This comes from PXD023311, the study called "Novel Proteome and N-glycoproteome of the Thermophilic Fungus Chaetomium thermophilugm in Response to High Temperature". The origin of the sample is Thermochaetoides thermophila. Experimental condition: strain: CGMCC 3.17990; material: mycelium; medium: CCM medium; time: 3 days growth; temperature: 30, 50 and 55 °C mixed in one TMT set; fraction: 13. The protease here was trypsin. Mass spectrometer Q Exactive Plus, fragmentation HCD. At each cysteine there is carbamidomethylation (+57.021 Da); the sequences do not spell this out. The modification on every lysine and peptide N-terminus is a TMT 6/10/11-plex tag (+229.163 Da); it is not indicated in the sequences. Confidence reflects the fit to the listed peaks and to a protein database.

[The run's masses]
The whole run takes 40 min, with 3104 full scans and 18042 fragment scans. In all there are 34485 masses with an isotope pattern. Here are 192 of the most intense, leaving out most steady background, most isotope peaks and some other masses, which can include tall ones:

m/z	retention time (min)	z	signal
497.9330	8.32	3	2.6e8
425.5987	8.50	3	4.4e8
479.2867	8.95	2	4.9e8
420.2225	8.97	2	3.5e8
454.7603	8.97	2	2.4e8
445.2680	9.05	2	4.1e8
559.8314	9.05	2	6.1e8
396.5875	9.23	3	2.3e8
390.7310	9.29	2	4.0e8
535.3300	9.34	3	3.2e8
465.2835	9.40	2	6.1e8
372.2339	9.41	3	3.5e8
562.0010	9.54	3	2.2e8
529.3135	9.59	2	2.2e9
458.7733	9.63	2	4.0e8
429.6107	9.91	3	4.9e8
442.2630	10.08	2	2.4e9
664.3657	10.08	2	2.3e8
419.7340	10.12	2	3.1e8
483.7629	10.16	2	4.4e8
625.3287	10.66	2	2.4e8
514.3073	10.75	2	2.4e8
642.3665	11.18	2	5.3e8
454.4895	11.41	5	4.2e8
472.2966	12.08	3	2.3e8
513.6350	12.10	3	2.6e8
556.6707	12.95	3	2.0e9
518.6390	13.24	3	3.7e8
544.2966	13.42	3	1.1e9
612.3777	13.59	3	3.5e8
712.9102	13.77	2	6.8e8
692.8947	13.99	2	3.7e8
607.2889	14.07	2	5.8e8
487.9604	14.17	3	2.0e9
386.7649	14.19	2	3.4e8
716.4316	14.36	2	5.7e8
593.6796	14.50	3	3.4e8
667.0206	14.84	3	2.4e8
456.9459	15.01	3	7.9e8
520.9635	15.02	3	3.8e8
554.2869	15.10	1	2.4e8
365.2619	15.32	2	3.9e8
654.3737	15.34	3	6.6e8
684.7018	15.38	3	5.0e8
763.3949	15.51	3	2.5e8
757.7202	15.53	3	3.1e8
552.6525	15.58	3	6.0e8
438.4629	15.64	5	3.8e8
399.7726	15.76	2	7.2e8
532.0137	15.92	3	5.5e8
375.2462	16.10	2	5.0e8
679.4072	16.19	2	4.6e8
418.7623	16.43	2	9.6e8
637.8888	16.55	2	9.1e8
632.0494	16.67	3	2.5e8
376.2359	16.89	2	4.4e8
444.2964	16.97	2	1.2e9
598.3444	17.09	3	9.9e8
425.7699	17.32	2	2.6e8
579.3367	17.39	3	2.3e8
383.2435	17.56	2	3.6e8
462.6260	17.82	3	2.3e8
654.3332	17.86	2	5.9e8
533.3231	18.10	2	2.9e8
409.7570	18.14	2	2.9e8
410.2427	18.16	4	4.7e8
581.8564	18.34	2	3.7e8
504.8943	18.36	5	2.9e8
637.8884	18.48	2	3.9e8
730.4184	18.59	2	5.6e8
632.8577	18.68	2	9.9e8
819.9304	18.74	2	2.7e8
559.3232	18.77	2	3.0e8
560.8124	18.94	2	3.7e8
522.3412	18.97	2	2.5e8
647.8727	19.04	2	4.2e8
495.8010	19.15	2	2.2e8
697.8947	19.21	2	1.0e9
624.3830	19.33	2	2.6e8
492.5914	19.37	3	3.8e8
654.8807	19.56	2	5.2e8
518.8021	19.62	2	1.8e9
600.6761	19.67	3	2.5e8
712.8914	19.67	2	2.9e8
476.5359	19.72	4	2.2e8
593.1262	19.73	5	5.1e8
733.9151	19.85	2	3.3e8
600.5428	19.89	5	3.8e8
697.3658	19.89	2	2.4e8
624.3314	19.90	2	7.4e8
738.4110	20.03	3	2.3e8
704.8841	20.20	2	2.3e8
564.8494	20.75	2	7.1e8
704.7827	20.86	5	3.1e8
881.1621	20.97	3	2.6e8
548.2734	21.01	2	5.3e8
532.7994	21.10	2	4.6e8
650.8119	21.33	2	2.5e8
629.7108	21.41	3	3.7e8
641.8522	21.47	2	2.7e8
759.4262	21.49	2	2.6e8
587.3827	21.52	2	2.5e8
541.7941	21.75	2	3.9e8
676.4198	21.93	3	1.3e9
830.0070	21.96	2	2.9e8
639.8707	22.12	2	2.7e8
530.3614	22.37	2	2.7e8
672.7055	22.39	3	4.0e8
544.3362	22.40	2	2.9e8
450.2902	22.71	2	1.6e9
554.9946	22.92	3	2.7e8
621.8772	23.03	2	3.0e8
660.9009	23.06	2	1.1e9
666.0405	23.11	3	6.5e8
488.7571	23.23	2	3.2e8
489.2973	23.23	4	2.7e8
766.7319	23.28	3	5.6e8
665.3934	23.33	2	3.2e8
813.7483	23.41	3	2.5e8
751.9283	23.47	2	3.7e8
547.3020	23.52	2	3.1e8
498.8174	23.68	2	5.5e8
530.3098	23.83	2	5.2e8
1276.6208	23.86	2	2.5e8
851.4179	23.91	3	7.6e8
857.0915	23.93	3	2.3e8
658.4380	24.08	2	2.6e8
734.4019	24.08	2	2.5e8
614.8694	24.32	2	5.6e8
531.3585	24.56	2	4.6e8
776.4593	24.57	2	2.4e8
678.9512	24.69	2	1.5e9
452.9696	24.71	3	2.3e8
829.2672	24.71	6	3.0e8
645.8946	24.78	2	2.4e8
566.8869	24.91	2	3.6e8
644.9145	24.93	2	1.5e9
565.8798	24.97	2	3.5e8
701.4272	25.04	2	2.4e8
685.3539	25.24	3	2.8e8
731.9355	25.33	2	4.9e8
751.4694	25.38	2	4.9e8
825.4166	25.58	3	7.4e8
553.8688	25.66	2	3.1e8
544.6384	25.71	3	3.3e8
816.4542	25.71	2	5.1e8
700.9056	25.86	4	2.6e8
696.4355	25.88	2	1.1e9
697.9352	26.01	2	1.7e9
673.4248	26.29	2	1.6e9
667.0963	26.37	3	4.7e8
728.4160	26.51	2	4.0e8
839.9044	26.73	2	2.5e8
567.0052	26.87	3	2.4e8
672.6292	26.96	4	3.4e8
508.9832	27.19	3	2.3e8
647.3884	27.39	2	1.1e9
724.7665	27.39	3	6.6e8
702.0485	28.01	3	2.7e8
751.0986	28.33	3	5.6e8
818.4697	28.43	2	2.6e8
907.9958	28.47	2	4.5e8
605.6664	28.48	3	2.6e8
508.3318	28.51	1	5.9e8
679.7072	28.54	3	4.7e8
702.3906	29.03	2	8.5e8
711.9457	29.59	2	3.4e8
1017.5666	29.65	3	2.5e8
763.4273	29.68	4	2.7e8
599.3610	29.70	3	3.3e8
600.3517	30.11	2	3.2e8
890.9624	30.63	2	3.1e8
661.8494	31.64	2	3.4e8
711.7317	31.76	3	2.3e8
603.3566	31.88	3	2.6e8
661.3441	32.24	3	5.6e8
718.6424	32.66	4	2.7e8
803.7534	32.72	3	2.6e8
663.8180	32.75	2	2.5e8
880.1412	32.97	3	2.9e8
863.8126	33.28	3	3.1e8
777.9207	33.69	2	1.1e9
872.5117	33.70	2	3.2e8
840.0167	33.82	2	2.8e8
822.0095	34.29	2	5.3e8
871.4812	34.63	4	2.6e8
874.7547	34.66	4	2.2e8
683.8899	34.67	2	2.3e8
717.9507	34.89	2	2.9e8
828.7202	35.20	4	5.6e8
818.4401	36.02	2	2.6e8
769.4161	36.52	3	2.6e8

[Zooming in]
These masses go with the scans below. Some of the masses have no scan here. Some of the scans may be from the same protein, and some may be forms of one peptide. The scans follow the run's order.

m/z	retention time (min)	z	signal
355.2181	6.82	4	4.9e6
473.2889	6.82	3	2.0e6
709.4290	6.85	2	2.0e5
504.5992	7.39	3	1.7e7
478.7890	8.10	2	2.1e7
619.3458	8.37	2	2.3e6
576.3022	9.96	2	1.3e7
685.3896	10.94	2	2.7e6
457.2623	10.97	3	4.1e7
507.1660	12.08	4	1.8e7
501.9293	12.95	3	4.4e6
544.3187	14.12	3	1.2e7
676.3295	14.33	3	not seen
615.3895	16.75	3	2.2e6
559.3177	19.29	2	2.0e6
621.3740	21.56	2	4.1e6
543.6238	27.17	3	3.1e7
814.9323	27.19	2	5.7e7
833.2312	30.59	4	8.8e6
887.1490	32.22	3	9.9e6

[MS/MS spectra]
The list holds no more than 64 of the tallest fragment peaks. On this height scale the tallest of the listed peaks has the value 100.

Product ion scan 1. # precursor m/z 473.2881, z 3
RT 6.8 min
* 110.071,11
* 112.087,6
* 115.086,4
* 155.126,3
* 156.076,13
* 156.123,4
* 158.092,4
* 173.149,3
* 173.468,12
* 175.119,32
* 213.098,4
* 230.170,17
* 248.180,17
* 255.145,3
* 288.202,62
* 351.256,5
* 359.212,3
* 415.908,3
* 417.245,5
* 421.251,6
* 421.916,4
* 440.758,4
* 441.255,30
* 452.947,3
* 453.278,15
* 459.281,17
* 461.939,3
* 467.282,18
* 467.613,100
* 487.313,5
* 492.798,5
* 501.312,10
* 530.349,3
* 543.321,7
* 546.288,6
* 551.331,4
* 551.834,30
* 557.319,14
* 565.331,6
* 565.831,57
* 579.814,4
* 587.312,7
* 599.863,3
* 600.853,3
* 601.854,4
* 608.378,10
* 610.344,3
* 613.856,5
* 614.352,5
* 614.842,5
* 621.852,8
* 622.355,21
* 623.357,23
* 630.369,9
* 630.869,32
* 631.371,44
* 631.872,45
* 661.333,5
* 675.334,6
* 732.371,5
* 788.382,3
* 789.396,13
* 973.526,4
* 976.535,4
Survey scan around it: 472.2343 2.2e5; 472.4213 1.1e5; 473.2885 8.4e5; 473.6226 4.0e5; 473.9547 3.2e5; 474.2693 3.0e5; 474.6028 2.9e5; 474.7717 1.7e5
Assignments:
mz,ion
112.087,immonium R-NH3
158.092,y(1)-NH3
175.119,y(1)
230.170,intact tag
288.202,y(2)
417.245,y(3)
467.282,p-H2O+++
467.613,p-NH3+++
492.798,b(4)-NH3++
501.312,b(4)++
546.288,y(4)
557.319,b(5)-NH3++
565.831,b(5)++
613.856,b(6)-NH3++
614.352,b(6)-NH3++ isotope
675.334,y(5)
Call: KREEELR
ID confidence: 0.98
Protein: Actin cytoskeleton-regulatory complex protein PAN1 (CTHT_0023240, G0S4R3, Chaetomium thermophilum)

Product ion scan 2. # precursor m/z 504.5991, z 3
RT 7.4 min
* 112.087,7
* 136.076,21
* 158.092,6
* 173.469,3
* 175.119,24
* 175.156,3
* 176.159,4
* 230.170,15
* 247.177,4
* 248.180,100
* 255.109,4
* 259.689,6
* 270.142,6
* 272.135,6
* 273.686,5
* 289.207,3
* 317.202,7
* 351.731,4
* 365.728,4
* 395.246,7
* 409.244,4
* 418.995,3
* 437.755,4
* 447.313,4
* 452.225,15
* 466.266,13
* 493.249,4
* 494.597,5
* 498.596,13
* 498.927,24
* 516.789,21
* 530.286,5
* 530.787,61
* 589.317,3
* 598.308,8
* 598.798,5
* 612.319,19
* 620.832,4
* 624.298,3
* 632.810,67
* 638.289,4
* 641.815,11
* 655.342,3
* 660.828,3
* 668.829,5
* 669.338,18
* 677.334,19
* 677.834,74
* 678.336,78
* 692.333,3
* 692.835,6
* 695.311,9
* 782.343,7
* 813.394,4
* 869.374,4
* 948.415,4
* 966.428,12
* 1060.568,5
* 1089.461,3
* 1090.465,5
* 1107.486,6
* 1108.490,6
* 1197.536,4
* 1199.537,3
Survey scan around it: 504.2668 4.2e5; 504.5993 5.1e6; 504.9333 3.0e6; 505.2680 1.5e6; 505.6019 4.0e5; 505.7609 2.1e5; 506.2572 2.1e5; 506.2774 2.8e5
Assignments: -
Call: unassigned

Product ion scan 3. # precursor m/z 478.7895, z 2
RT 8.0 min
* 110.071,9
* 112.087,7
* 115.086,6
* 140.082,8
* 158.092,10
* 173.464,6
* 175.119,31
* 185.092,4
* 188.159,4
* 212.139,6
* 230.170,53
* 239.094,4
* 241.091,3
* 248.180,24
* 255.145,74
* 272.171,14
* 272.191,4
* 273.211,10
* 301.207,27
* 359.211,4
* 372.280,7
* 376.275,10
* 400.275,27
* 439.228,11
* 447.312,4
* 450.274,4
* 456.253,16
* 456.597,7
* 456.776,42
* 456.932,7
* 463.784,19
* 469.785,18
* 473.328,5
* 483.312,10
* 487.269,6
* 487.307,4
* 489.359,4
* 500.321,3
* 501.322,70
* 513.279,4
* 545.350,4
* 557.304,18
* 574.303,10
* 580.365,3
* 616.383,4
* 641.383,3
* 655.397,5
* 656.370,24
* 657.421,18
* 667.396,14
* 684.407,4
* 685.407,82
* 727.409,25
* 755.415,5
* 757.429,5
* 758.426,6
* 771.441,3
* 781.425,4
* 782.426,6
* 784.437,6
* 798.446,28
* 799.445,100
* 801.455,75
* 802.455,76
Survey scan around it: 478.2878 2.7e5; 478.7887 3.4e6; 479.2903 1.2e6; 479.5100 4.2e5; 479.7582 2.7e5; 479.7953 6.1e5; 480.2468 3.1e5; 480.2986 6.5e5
Assignments:
mz,ion
112.087,immonium R-NH3
158.092,y(1)-NH3
175.119,y(1)
185.092,int. PS
230.170,intact tag
255.145,y(2)-NH3
272.171,y(2)
273.211,a(1)
301.207,b(1)
372.280,a(2)
400.275,b(2)
439.228,y(4)-NH3
456.253,y(4)
469.785,p-H2O++
473.328,a(3)
483.312,b(3)-H2O
501.322,b(3)
557.304,y(5)
580.365,b(4)-H2O
656.370,y(6)
667.396,b(5)-H2O
685.407,b(5)
Call: AVTPSPR
ID confidence: 0.99
Protein: Actin cytoskeleton-regulatory complex protein PAN1 (CTHT_0023240, G0S4R3, Chaetomium thermophilum)

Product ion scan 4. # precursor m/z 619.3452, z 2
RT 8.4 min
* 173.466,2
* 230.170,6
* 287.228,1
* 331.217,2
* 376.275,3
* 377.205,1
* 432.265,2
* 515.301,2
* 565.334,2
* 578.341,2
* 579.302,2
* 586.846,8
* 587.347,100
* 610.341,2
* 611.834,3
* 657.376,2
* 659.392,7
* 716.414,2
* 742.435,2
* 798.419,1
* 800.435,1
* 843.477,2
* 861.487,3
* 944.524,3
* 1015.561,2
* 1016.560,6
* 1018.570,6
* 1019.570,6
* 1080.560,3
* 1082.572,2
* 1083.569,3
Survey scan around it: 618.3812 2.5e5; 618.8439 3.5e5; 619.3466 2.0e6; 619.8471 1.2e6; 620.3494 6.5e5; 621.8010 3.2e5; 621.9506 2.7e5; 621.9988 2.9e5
Assignments:
mz,ion
230.170,intact tag
331.217,b(1)
376.275,y(1)
432.265,b(2)
515.301,b(3)-CH4SO
579.302,b(3)
587.347,p-CH4SO++
610.341,p-H2O++
659.392,y(4)
798.419,b(6)-CH4SO
843.477,y(6)-CH4SO
Call: TTM[Oxidation]PGEK
ID confidence: 0.90
Protein: Actin cytoskeleton-regulatory complex protein PAN1 (CTHT_0023240, G0S4R3, Chaetomium thermophilum)

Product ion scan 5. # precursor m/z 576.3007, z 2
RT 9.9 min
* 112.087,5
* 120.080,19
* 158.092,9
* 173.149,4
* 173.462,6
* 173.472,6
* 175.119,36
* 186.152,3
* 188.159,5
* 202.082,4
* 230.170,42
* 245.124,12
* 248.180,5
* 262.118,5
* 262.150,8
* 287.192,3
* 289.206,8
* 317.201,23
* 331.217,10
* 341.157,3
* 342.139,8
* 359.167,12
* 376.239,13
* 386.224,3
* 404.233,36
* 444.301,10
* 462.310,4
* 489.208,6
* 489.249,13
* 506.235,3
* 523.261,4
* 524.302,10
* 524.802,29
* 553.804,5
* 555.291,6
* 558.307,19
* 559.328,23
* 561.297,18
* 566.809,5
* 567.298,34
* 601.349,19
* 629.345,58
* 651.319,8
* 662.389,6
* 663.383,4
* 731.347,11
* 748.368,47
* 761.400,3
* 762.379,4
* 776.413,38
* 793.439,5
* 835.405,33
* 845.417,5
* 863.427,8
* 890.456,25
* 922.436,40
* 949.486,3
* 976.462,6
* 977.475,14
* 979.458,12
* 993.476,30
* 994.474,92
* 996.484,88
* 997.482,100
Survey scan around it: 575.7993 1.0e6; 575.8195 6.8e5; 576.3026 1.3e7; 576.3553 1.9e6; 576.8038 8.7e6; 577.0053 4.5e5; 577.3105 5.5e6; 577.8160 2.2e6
Assignments:
mz,ion
112.087,immonium R-NH3
120.080,immonium F
158.092,y(1)-NH3
175.119,y(1)
202.082,int. NS
230.170,intact tag
245.124,y(2)-NH3
262.118,int. FN
262.150,y(2)
289.206,a(1)
317.201,b(1)
359.167,y(3)-NH3
376.239,a(2)
386.224,b(2)-H2O
404.233,b(2)
506.235,y(4)-NH3
523.261,y(4)
558.307,b(4)
567.298,p-H2O++
601.349,a(5)
629.345,b(5)
651.319,y(6)
731.347,y(7)-NH3
748.368,y(7)
776.413,b(6)
835.405,y(8)
890.456,b(7)
Call: SSPGAFNSR
ID confidence: 0.99
Protein: Actin cytoskeleton-regulatory complex protein PAN1 (CTHT_0023240, G0S4R3, Chaetomium thermophilum)

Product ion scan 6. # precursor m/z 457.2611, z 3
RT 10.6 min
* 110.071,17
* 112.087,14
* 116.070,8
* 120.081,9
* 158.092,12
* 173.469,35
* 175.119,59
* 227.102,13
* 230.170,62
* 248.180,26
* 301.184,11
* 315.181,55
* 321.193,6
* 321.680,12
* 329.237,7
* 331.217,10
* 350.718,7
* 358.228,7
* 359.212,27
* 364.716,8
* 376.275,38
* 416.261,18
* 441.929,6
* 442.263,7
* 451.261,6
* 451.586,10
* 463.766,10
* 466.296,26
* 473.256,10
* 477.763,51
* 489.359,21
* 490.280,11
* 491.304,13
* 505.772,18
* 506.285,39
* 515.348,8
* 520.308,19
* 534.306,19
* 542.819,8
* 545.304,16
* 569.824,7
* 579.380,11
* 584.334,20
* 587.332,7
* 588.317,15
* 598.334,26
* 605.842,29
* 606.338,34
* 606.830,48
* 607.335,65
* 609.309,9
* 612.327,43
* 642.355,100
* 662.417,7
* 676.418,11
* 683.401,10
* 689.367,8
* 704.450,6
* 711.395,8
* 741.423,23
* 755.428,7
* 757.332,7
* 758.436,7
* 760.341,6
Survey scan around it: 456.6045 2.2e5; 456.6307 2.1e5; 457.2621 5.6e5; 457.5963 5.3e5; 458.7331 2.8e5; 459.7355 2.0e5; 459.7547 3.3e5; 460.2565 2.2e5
Assignments:
mz,ion
112.087,immonium R-NH3
158.092,y(1)-NH3
175.119,y(1)
227.102,int. PE
230.170,intact tag
315.181,b(3)++
321.680,y(5)++
331.217,a(1)
359.212,b(1)
364.716,b(4)++
416.261,y(3)
451.261,p-H2O+++
451.586,p-NH3+++
473.256,b(2)
477.763,b(6)++
506.285,y(8)++
534.306,b(7)++
545.304,y(4)
598.334,b(8)++
612.327,b(3)-NH3
642.355,y(5)
711.395,b(4)-NH3
741.423,y(6)
Call: ENRVPELQR
ID confidence: 0.99
Protein: Cytochrome c oxidase subunit 7 (CTHT_0067820, G0SGW6, Chaetomium thermophilum)

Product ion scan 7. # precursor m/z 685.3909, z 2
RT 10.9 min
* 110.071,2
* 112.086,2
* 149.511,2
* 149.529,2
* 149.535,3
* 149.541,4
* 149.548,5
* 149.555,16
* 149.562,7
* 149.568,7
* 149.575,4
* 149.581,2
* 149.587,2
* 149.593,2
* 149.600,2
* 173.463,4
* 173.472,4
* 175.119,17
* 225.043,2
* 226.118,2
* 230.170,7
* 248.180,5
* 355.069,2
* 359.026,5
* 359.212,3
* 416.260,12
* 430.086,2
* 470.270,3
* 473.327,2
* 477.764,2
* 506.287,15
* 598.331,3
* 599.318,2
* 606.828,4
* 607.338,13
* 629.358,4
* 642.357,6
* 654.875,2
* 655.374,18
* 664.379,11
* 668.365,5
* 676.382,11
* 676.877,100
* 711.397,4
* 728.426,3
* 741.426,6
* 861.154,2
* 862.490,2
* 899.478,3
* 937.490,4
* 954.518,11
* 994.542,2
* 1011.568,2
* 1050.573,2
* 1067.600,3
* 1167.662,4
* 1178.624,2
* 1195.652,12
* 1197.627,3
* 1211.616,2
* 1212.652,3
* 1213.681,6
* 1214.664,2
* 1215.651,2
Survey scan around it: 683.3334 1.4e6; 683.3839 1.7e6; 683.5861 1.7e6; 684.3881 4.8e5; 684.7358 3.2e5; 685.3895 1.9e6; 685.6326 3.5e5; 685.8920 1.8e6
The same neutral mass as scan 6, in a different charge state and at about the same time. Shared peaks include that scan's b(1), b(6)++, b(8)++, y(1), y(3), y(5), y(6) and y(8)++.
Assignments:
mz,ion
112.086,immonium R-NH3
175.119,y(1)
230.170,intact tag
359.212,b(1)
416.260,y(3)
477.764,b(6)++
506.287,y(8)++
598.331,b(8)++
629.358,b(3)
642.357,y(5)
676.382,p-H2O++
676.877,p-NH3++
711.397,b(4)-NH3
728.426,b(4)
741.426,y(6)
937.490,b(6)-NH3
954.518,b(6)
994.542,y(8)-NH3
1011.568,y(8)
1050.573,b(7)-NH3
1067.600,b(7)
1167.662,a(8)
1178.624,b(8)-NH3
1195.652,b(8)
Call: ENRVPELQR
ID confidence: 0.99
Protein: Cytochrome c oxidase subunit 7 (CTHT_0067820, G0SGW6, Chaetomium thermophilum)

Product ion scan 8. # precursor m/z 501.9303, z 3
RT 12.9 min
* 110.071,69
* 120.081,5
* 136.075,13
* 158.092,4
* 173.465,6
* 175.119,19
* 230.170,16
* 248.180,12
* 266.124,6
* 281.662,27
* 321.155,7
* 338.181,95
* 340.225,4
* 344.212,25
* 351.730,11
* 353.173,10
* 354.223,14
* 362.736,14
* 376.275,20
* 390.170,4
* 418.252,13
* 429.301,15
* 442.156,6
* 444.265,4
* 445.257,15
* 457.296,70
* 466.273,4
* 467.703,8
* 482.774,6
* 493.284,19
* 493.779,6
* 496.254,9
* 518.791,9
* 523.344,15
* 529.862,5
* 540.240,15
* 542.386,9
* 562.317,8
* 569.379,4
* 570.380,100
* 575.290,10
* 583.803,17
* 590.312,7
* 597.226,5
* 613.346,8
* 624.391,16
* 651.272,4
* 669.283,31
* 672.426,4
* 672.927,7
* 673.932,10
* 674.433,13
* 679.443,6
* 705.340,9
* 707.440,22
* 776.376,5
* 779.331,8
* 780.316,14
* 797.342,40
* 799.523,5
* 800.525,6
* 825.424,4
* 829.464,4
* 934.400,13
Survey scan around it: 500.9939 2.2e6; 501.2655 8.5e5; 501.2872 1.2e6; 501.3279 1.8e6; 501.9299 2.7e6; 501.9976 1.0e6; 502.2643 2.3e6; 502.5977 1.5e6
Assignments:
mz,ion
110.071,immonium H
136.075,immonium Y
158.092,y(1)-NH3
175.119,y(1)
230.170,intact tag
266.124,int. HQ
321.155,y(2)-NH3
338.181,y(2)
344.212,b(1)
354.223,b(4)++
390.170,y(6)-H2O++
418.252,b(5)++
429.301,a(2)
457.296,b(2)
467.703,y(7)++
482.774,b(6)++
496.254,p-NH3+++
540.240,y(4)
542.386,a(3)
570.380,b(3)
575.290,b(8)-NH3++
583.803,b(8)++
651.272,y(5)-H2O
669.283,y(5)
679.443,a(4)
707.440,b(4)
779.331,y(6)-H2O
780.316,y(6)-NH3
797.342,y(6)
934.400,y(7)
Call: NLLHQESDYR
ID confidence: 0.99
Protein: Actin cytoskeleton-regulatory complex protein PAN1 (CTHT_0023240, G0S4R3, Chaetomium thermophilum)

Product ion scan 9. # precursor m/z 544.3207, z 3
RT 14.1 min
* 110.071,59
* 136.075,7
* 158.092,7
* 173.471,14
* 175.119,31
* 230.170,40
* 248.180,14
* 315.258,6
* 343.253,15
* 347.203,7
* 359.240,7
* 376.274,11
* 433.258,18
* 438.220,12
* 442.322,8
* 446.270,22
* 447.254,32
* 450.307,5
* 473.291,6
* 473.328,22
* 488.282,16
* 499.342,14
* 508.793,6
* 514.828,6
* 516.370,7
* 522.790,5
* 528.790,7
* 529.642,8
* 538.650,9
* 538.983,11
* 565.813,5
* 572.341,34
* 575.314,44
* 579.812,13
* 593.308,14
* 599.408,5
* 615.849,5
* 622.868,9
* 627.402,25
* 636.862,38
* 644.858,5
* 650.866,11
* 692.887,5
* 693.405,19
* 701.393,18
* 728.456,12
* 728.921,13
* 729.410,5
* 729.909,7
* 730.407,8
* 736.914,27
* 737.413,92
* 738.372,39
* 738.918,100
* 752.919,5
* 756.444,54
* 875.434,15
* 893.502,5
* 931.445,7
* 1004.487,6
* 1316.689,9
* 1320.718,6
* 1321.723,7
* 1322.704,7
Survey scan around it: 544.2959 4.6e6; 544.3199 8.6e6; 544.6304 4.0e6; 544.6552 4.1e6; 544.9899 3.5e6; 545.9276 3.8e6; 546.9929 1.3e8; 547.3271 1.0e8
Assignments:
mz,ion
158.092,y(1)-NH3
175.119,y(1)
230.170,intact tag
315.258,a(1)
343.253,b(1)
359.240,y(3)
450.307,b(4)++
488.282,y(4)
514.828,b(5)++
538.650,p-NH3+++
538.983,p-NH3+++ isotope
572.341,b(6)++
636.862,b(7)++
644.858,y(9)++
693.405,b(8)++
728.921,b(9)++
931.445,y(8)
Call: LKAQEDELAR
ID confidence: 0.99
Protein: Actin cytoskeleton-regulatory complex protein PAN1 (CTHT_0023240, G0S4R3, Chaetomium thermophilum)
Probably co-isolated: IVGQEHYEVATR/3 at m/z 544.30, with y(3) 347.203, b(2) 442.322, y(4) 446.270, b(3) 499.342, y(5) 575.314, b(4) 627.402, y(6) 738.372, b(5) 756.444, y(7) 875.434, b(6) 893.502

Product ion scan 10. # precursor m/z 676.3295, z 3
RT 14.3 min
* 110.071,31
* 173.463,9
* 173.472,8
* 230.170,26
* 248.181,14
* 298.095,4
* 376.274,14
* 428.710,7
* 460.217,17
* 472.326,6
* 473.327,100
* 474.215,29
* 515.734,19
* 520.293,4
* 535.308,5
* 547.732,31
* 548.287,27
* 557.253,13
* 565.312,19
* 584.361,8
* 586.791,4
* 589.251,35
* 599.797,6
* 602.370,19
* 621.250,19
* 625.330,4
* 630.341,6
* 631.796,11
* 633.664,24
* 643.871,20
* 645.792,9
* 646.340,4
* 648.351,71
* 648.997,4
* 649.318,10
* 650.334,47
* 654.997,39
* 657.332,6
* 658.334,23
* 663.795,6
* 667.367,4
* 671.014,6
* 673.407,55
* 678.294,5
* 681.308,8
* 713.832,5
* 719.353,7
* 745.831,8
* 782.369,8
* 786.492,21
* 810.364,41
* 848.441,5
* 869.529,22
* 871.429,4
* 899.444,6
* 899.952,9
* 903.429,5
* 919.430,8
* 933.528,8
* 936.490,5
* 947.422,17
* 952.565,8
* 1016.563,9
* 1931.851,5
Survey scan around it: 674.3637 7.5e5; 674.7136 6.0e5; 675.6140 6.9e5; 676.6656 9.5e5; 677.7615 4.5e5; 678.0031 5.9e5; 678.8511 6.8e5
Assignments:
mz,ion
110.071,immonium H
230.170,intact tag
298.095,int. CH
376.274,y(1)
473.327,y(2)
474.215,b(6)++
535.308,b(3)
547.732,b(7)++
584.361,y(3)-H2O
602.370,y(3)
621.250,b(8)++
650.334,b(4)
654.997,p-CH4SO+++
673.407,y(4)
782.369,a(5)
786.492,y(5)
810.364,b(5)
869.529,y(6)-CH4SO
919.430,a(6)
933.528,y(6)
947.422,b(6)
1016.563,y(7)-CH4SO
Call: GTFDCHM[Oxidation]M[Oxidation]IAEPK
ID confidence: 0.99
Protein: Ribulose-phosphate 3-epimerase (CTHT_0003090, G0RZI6, Chaetomium thermophilum)

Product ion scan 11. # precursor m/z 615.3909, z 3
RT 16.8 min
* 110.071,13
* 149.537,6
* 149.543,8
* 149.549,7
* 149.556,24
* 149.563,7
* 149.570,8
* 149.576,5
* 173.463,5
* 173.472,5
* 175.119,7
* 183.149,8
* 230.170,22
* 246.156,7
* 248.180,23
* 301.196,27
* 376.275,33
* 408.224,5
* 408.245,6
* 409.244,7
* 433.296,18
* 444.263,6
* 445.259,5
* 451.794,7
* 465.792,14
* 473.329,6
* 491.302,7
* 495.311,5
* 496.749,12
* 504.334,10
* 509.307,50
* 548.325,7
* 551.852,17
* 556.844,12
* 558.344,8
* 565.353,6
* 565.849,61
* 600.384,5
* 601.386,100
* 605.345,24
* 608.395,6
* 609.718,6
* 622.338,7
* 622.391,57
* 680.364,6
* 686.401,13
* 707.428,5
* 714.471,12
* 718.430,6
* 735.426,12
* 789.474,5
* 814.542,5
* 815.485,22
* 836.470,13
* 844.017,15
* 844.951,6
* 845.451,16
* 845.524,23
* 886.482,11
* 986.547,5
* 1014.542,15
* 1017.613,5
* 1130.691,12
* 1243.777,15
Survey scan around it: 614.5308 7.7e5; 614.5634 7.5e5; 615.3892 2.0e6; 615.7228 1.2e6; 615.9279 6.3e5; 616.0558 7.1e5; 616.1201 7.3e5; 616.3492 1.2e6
Assignments:
mz,ion
230.170,intact tag
301.196,y(3)++
376.275,y(1)
465.792,b(5)++
504.334,y(2)
509.307,b(6)++
556.844,b(7)-H2O++
565.849,b(7)++
601.386,y(3)
609.718,p-NH3+++
622.391,b(8)++
714.471,y(4)
1017.613,b(6)
1130.691,b(7)
1243.777,b(8)
Call: KNTGASLLPQK
ID confidence: 0.99
Protein: Actin cytoskeleton-regulatory complex protein PAN1 (CTHT_0023240, G0S4R3, Chaetomium thermophilum)

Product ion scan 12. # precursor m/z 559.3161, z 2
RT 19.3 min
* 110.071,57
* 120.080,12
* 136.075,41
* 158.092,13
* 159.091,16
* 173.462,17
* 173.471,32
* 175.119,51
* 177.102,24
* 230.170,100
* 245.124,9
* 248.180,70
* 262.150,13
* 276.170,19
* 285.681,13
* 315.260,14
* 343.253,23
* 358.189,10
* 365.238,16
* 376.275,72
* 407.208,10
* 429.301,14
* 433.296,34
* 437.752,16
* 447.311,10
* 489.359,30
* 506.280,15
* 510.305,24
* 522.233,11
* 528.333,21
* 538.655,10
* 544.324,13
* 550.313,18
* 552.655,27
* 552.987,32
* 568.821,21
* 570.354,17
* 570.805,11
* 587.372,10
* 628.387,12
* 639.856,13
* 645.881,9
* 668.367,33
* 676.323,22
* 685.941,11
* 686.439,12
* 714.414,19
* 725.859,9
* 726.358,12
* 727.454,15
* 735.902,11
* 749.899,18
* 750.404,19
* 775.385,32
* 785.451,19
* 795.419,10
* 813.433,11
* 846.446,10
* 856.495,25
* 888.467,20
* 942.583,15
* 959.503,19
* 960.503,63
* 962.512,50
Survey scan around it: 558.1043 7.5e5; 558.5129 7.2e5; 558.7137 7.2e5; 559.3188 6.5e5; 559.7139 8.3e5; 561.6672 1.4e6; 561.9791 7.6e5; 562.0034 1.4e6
Assignments:
mz,ion
158.092,y(1)-NH3
159.091,immonium W
175.119,y(1)
230.170,intact tag
245.124,y(2)-NH3
262.150,y(2)
315.260,a(1)
343.253,b(1)
528.333,b(3)
550.313,p-H2O++
714.414,b(4)
775.385,y(7)
785.451,b(5)
856.495,b(6)
Call: LGQWAASR
ID confidence: 0.80
Alternatives: other 0.20
Protein: Putative ABC1 family protein (CTHT_0046450, G0S9M7, Chaetomium thermophilum), if the peptide is right

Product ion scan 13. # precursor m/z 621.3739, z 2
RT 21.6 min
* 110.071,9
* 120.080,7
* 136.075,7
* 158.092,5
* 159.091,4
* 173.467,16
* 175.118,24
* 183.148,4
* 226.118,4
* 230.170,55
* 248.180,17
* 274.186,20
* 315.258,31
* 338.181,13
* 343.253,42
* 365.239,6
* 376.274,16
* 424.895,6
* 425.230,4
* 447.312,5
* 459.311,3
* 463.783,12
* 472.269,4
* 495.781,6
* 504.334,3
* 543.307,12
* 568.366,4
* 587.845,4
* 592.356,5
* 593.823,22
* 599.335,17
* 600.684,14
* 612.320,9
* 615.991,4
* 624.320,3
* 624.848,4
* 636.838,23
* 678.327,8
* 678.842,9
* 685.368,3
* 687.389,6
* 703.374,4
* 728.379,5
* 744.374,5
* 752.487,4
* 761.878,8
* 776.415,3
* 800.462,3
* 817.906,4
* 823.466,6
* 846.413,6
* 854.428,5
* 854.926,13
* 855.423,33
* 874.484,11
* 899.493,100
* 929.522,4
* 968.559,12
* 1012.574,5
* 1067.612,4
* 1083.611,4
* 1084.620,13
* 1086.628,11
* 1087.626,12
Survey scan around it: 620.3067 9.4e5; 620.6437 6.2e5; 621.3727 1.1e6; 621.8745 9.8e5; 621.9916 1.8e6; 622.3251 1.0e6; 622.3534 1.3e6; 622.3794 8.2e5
Assignments:
mz,ion
158.092,y(1)-NH3
175.118,y(1)
230.170,intact tag
274.186,y(2)
315.258,a(1)
343.253,b(1)
568.366,b(3)
752.487,b(5)
899.493,y(8)
968.559,b(7)
Call: IPQLASEVR
ID confidence: 0.98
Protein: Actin cytoskeleton-regulatory complex protein PAN1 (CTHT_0023240, G0S4R3, Chaetomium thermophilum)

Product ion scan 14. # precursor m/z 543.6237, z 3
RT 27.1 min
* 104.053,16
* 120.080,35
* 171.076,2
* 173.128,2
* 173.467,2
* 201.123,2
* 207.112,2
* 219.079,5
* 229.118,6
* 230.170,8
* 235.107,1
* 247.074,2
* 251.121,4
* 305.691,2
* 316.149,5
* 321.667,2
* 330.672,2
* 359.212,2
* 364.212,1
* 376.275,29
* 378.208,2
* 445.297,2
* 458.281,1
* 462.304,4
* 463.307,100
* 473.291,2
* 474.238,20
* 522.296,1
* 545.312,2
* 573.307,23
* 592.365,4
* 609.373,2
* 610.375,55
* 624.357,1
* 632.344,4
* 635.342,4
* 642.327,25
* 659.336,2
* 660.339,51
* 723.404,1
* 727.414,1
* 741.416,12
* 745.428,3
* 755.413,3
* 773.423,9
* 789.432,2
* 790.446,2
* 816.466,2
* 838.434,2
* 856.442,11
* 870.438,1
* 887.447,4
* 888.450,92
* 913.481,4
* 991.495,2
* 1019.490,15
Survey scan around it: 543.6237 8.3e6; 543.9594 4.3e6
Assignments:
mz,ion
104.053,immonium M
120.080,immonium F
173.128,int. SI-CO
201.123,int. SI
207.112,int. FS-CO
219.079,int. DM-CO
229.118,int. ID
230.170,intact tag
235.107,int. FS
247.074,int. DM
305.691,y(3)++
316.149,int. SID
359.212,b(1)
376.275,y(1)
445.297,y(2)-H2O
463.307,y(2)
474.238,b(2)
545.312,a(3)
573.307,b(3)
592.365,y(3)-H2O
610.375,y(3)
632.344,a(4)
642.327,b(4)-H2O
660.339,b(4)
723.404,y(4)-H2O
741.416,y(4)
745.428,a(5)
755.413,b(5)-H2O
773.423,b(5)
838.434,y(5)-H2O
856.442,y(5)
870.438,b(6)-H2O
888.450,b(6)
991.495,a(7)
1019.490,b(7)
Call: EDVSIDMFSK
ID confidence: 0.99
Protein: Eukaryotic translation initiation factor 3 subunit K (CTHT_0019100, G0S2Z7, Chaetomium thermophilum)

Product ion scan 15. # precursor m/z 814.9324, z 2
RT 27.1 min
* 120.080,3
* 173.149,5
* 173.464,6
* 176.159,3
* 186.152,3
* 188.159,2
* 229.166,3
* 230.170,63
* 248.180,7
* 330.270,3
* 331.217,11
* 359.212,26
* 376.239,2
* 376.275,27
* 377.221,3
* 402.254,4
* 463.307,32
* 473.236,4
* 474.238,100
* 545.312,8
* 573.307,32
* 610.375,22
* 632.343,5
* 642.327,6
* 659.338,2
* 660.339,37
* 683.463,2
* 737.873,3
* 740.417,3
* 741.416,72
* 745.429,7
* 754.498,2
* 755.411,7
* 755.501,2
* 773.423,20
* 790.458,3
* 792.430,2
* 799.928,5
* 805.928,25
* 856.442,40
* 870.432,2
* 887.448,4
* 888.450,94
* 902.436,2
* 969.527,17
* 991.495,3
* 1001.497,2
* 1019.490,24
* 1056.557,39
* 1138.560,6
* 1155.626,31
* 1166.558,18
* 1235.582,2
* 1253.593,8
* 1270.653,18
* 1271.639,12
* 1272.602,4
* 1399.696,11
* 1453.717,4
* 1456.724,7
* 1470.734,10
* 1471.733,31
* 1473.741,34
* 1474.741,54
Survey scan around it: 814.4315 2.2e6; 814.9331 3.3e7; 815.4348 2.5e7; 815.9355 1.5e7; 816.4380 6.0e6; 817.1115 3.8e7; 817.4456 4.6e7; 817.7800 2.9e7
Same neutral mass as scan 14, at another charge and at about the same time. The peaks in common include scan 14's b(5), b(6), b(7), y(1), y(2), y(3), y(4) and y(5).
Assignments:
mz,ion
120.080,immonium F
230.170,intact tag
331.217,a(1)
359.212,b(1)
376.275,y(1)
463.307,y(2)
474.238,b(2)
545.312,a(3)
573.307,b(3)
610.375,y(3)
632.343,a(4)
642.327,b(4)-H2O
660.339,b(4)
741.416,y(4)
745.429,a(5)
755.411,b(5)-H2O
773.423,b(5)
805.928,p-H2O++
856.442,y(5)
870.432,b(6)-H2O
888.450,b(6)
969.527,y(6)
991.495,a(7)
1019.490,b(7)
1056.557,y(7)
1138.560,a(8)
1155.626,y(8)
1166.558,b(8)
1235.582,b(9)-H2O
1253.593,b(9)
1270.653,y(9)
Call: EDVSIDMFSK
ID confidence: 0.99
Protein: Eukaryotic translation initiation factor 3 subunit K (CTHT_0019100, G0S2Z7, Chaetomium thermophilum)

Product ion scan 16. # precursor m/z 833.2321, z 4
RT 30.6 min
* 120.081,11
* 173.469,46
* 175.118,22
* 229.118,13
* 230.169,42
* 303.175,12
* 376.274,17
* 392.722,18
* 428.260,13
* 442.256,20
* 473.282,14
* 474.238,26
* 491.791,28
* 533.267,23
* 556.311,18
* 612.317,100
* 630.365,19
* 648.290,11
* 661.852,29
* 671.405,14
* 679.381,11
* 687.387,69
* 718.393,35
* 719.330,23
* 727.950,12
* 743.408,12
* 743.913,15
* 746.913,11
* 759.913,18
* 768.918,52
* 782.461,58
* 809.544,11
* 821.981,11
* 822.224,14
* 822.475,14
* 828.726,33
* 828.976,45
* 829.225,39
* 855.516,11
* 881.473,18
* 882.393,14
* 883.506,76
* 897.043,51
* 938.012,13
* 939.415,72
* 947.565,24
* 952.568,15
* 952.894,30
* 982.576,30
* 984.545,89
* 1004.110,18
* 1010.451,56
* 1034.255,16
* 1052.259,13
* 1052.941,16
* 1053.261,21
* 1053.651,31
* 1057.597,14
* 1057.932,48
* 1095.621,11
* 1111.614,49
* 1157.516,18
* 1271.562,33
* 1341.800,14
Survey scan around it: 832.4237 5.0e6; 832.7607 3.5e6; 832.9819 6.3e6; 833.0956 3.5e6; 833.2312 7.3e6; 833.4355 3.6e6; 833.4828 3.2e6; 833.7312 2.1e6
Assignments:
mz,ion
175.118,y(1)
230.169,intact tag
473.282,y(4)
474.238,b(2)
612.317,b(6)++
661.852,b(7)++
671.405,y(10)++
718.393,b(8)++
727.950,y(11)++
759.913,b(9)-H2O++
768.918,b(9)++
782.461,b(14)+++
809.544,int. PQLIK
828.726,p-NH3++++
828.976,p-NH3++++ isotope
829.225,p-NH3++++ 2nd isotope
881.473,b(11)++
897.043,y(14)++
938.012,b(12)++
947.565,y(15)++
952.568,y(21)+++
952.894,y(21)+++ isotope
984.545,y(9)
1004.110,y(16)++
1052.259,b(22)+++
1053.651,y(17)++
1341.800,y(10)
Call: EDYKNDVLTPQLIKPAITEALNR as its M+1 isotope
ID confidence: 0.99
Protein: Tyrosine--tRNA ligase (CTHT_0045260, G0S9B8, Chaetomium thermophilum)

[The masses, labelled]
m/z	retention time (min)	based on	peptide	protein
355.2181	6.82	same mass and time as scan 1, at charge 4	KREEELR	Actin cytoskeleton-regulatory complex protein PAN1 (G0S4R3)
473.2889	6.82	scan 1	KREEELR	Actin cytoskeleton-regulatory complex protein PAN1 (G0S4R3)
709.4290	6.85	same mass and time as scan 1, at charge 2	KREEELR	Actin cytoskeleton-regulatory complex protein PAN1 (G0S4R3)
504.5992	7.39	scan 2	unknown	-
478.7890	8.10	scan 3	AVTPSPR	Actin cytoskeleton-regulatory complex protein PAN1 (G0S4R3)
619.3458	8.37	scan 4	TTM[Oxidation]PGEK	Actin cytoskeleton-regulatory complex protein PAN1 (G0S4R3)
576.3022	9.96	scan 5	SSPGAFNSR	Actin cytoskeleton-regulatory complex protein PAN1 (G0S4R3)
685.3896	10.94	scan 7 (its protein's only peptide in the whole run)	ENRVPELQR	Cytochrome c oxidase subunit 7 (G0SGW6) (rests on one peptide)
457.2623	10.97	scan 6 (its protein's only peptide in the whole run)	ENRVPELQR	Cytochrome c oxidase subunit 7 (G0SGW6) (rests on one peptide)
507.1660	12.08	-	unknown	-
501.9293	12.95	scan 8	NLLHQESDYR	Actin cytoskeleton-regulatory complex protein PAN1 (G0S4R3)
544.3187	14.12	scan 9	LKAQEDELAR	Actin cytoskeleton-regulatory complex protein PAN1 (G0S4R3)
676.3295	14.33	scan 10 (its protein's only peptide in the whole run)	GTFDCHM[Oxidation]M[Oxidation]IAEPK	Ribulose-phosphate 3-epimerase (G0RZI6) (rests on one peptide)
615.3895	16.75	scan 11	KNTGASLLPQK	Actin cytoskeleton-regulatory complex protein PAN1 (G0S4R3)
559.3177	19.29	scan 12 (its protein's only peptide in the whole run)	LGQWAASR (uncertain)	Putative ABC1 family protein (G0S9M7), if the peptide is right (rests on one peptide)
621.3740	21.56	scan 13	IPQLASEVR	Actin cytoskeleton-regulatory complex protein PAN1 (G0S4R3)
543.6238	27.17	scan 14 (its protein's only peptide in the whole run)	EDVSIDMFSK	Eukaryotic translation initiation factor 3 subunit K (G0S2Z7) (rests on one peptide)
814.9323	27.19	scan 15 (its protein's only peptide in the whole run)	EDVSIDMFSK	Eukaryotic translation initiation factor 3 subunit K (G0S2Z7) (rests on one peptide)
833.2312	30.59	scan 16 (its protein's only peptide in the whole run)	EDYKNDVLTPQLIKPAITEALNR as its M+1 isotope	Tyrosine--tRNA ligase (G0S9B8) (rests on one peptide)
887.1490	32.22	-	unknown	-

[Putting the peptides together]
- Scans 1, 3, 4, 5, 8, 9, 11 and 13: 8 peptides of Actin cytoskeleton-regulatory complex protein PAN1 (CTHT_0023240, G0S4R3, Chaetomium thermophilum). These scans cover residues 194-200, 535-555, 568-576, 599-605, 705-713, 1070-1079 and 1135-1141 of its 1466 residues.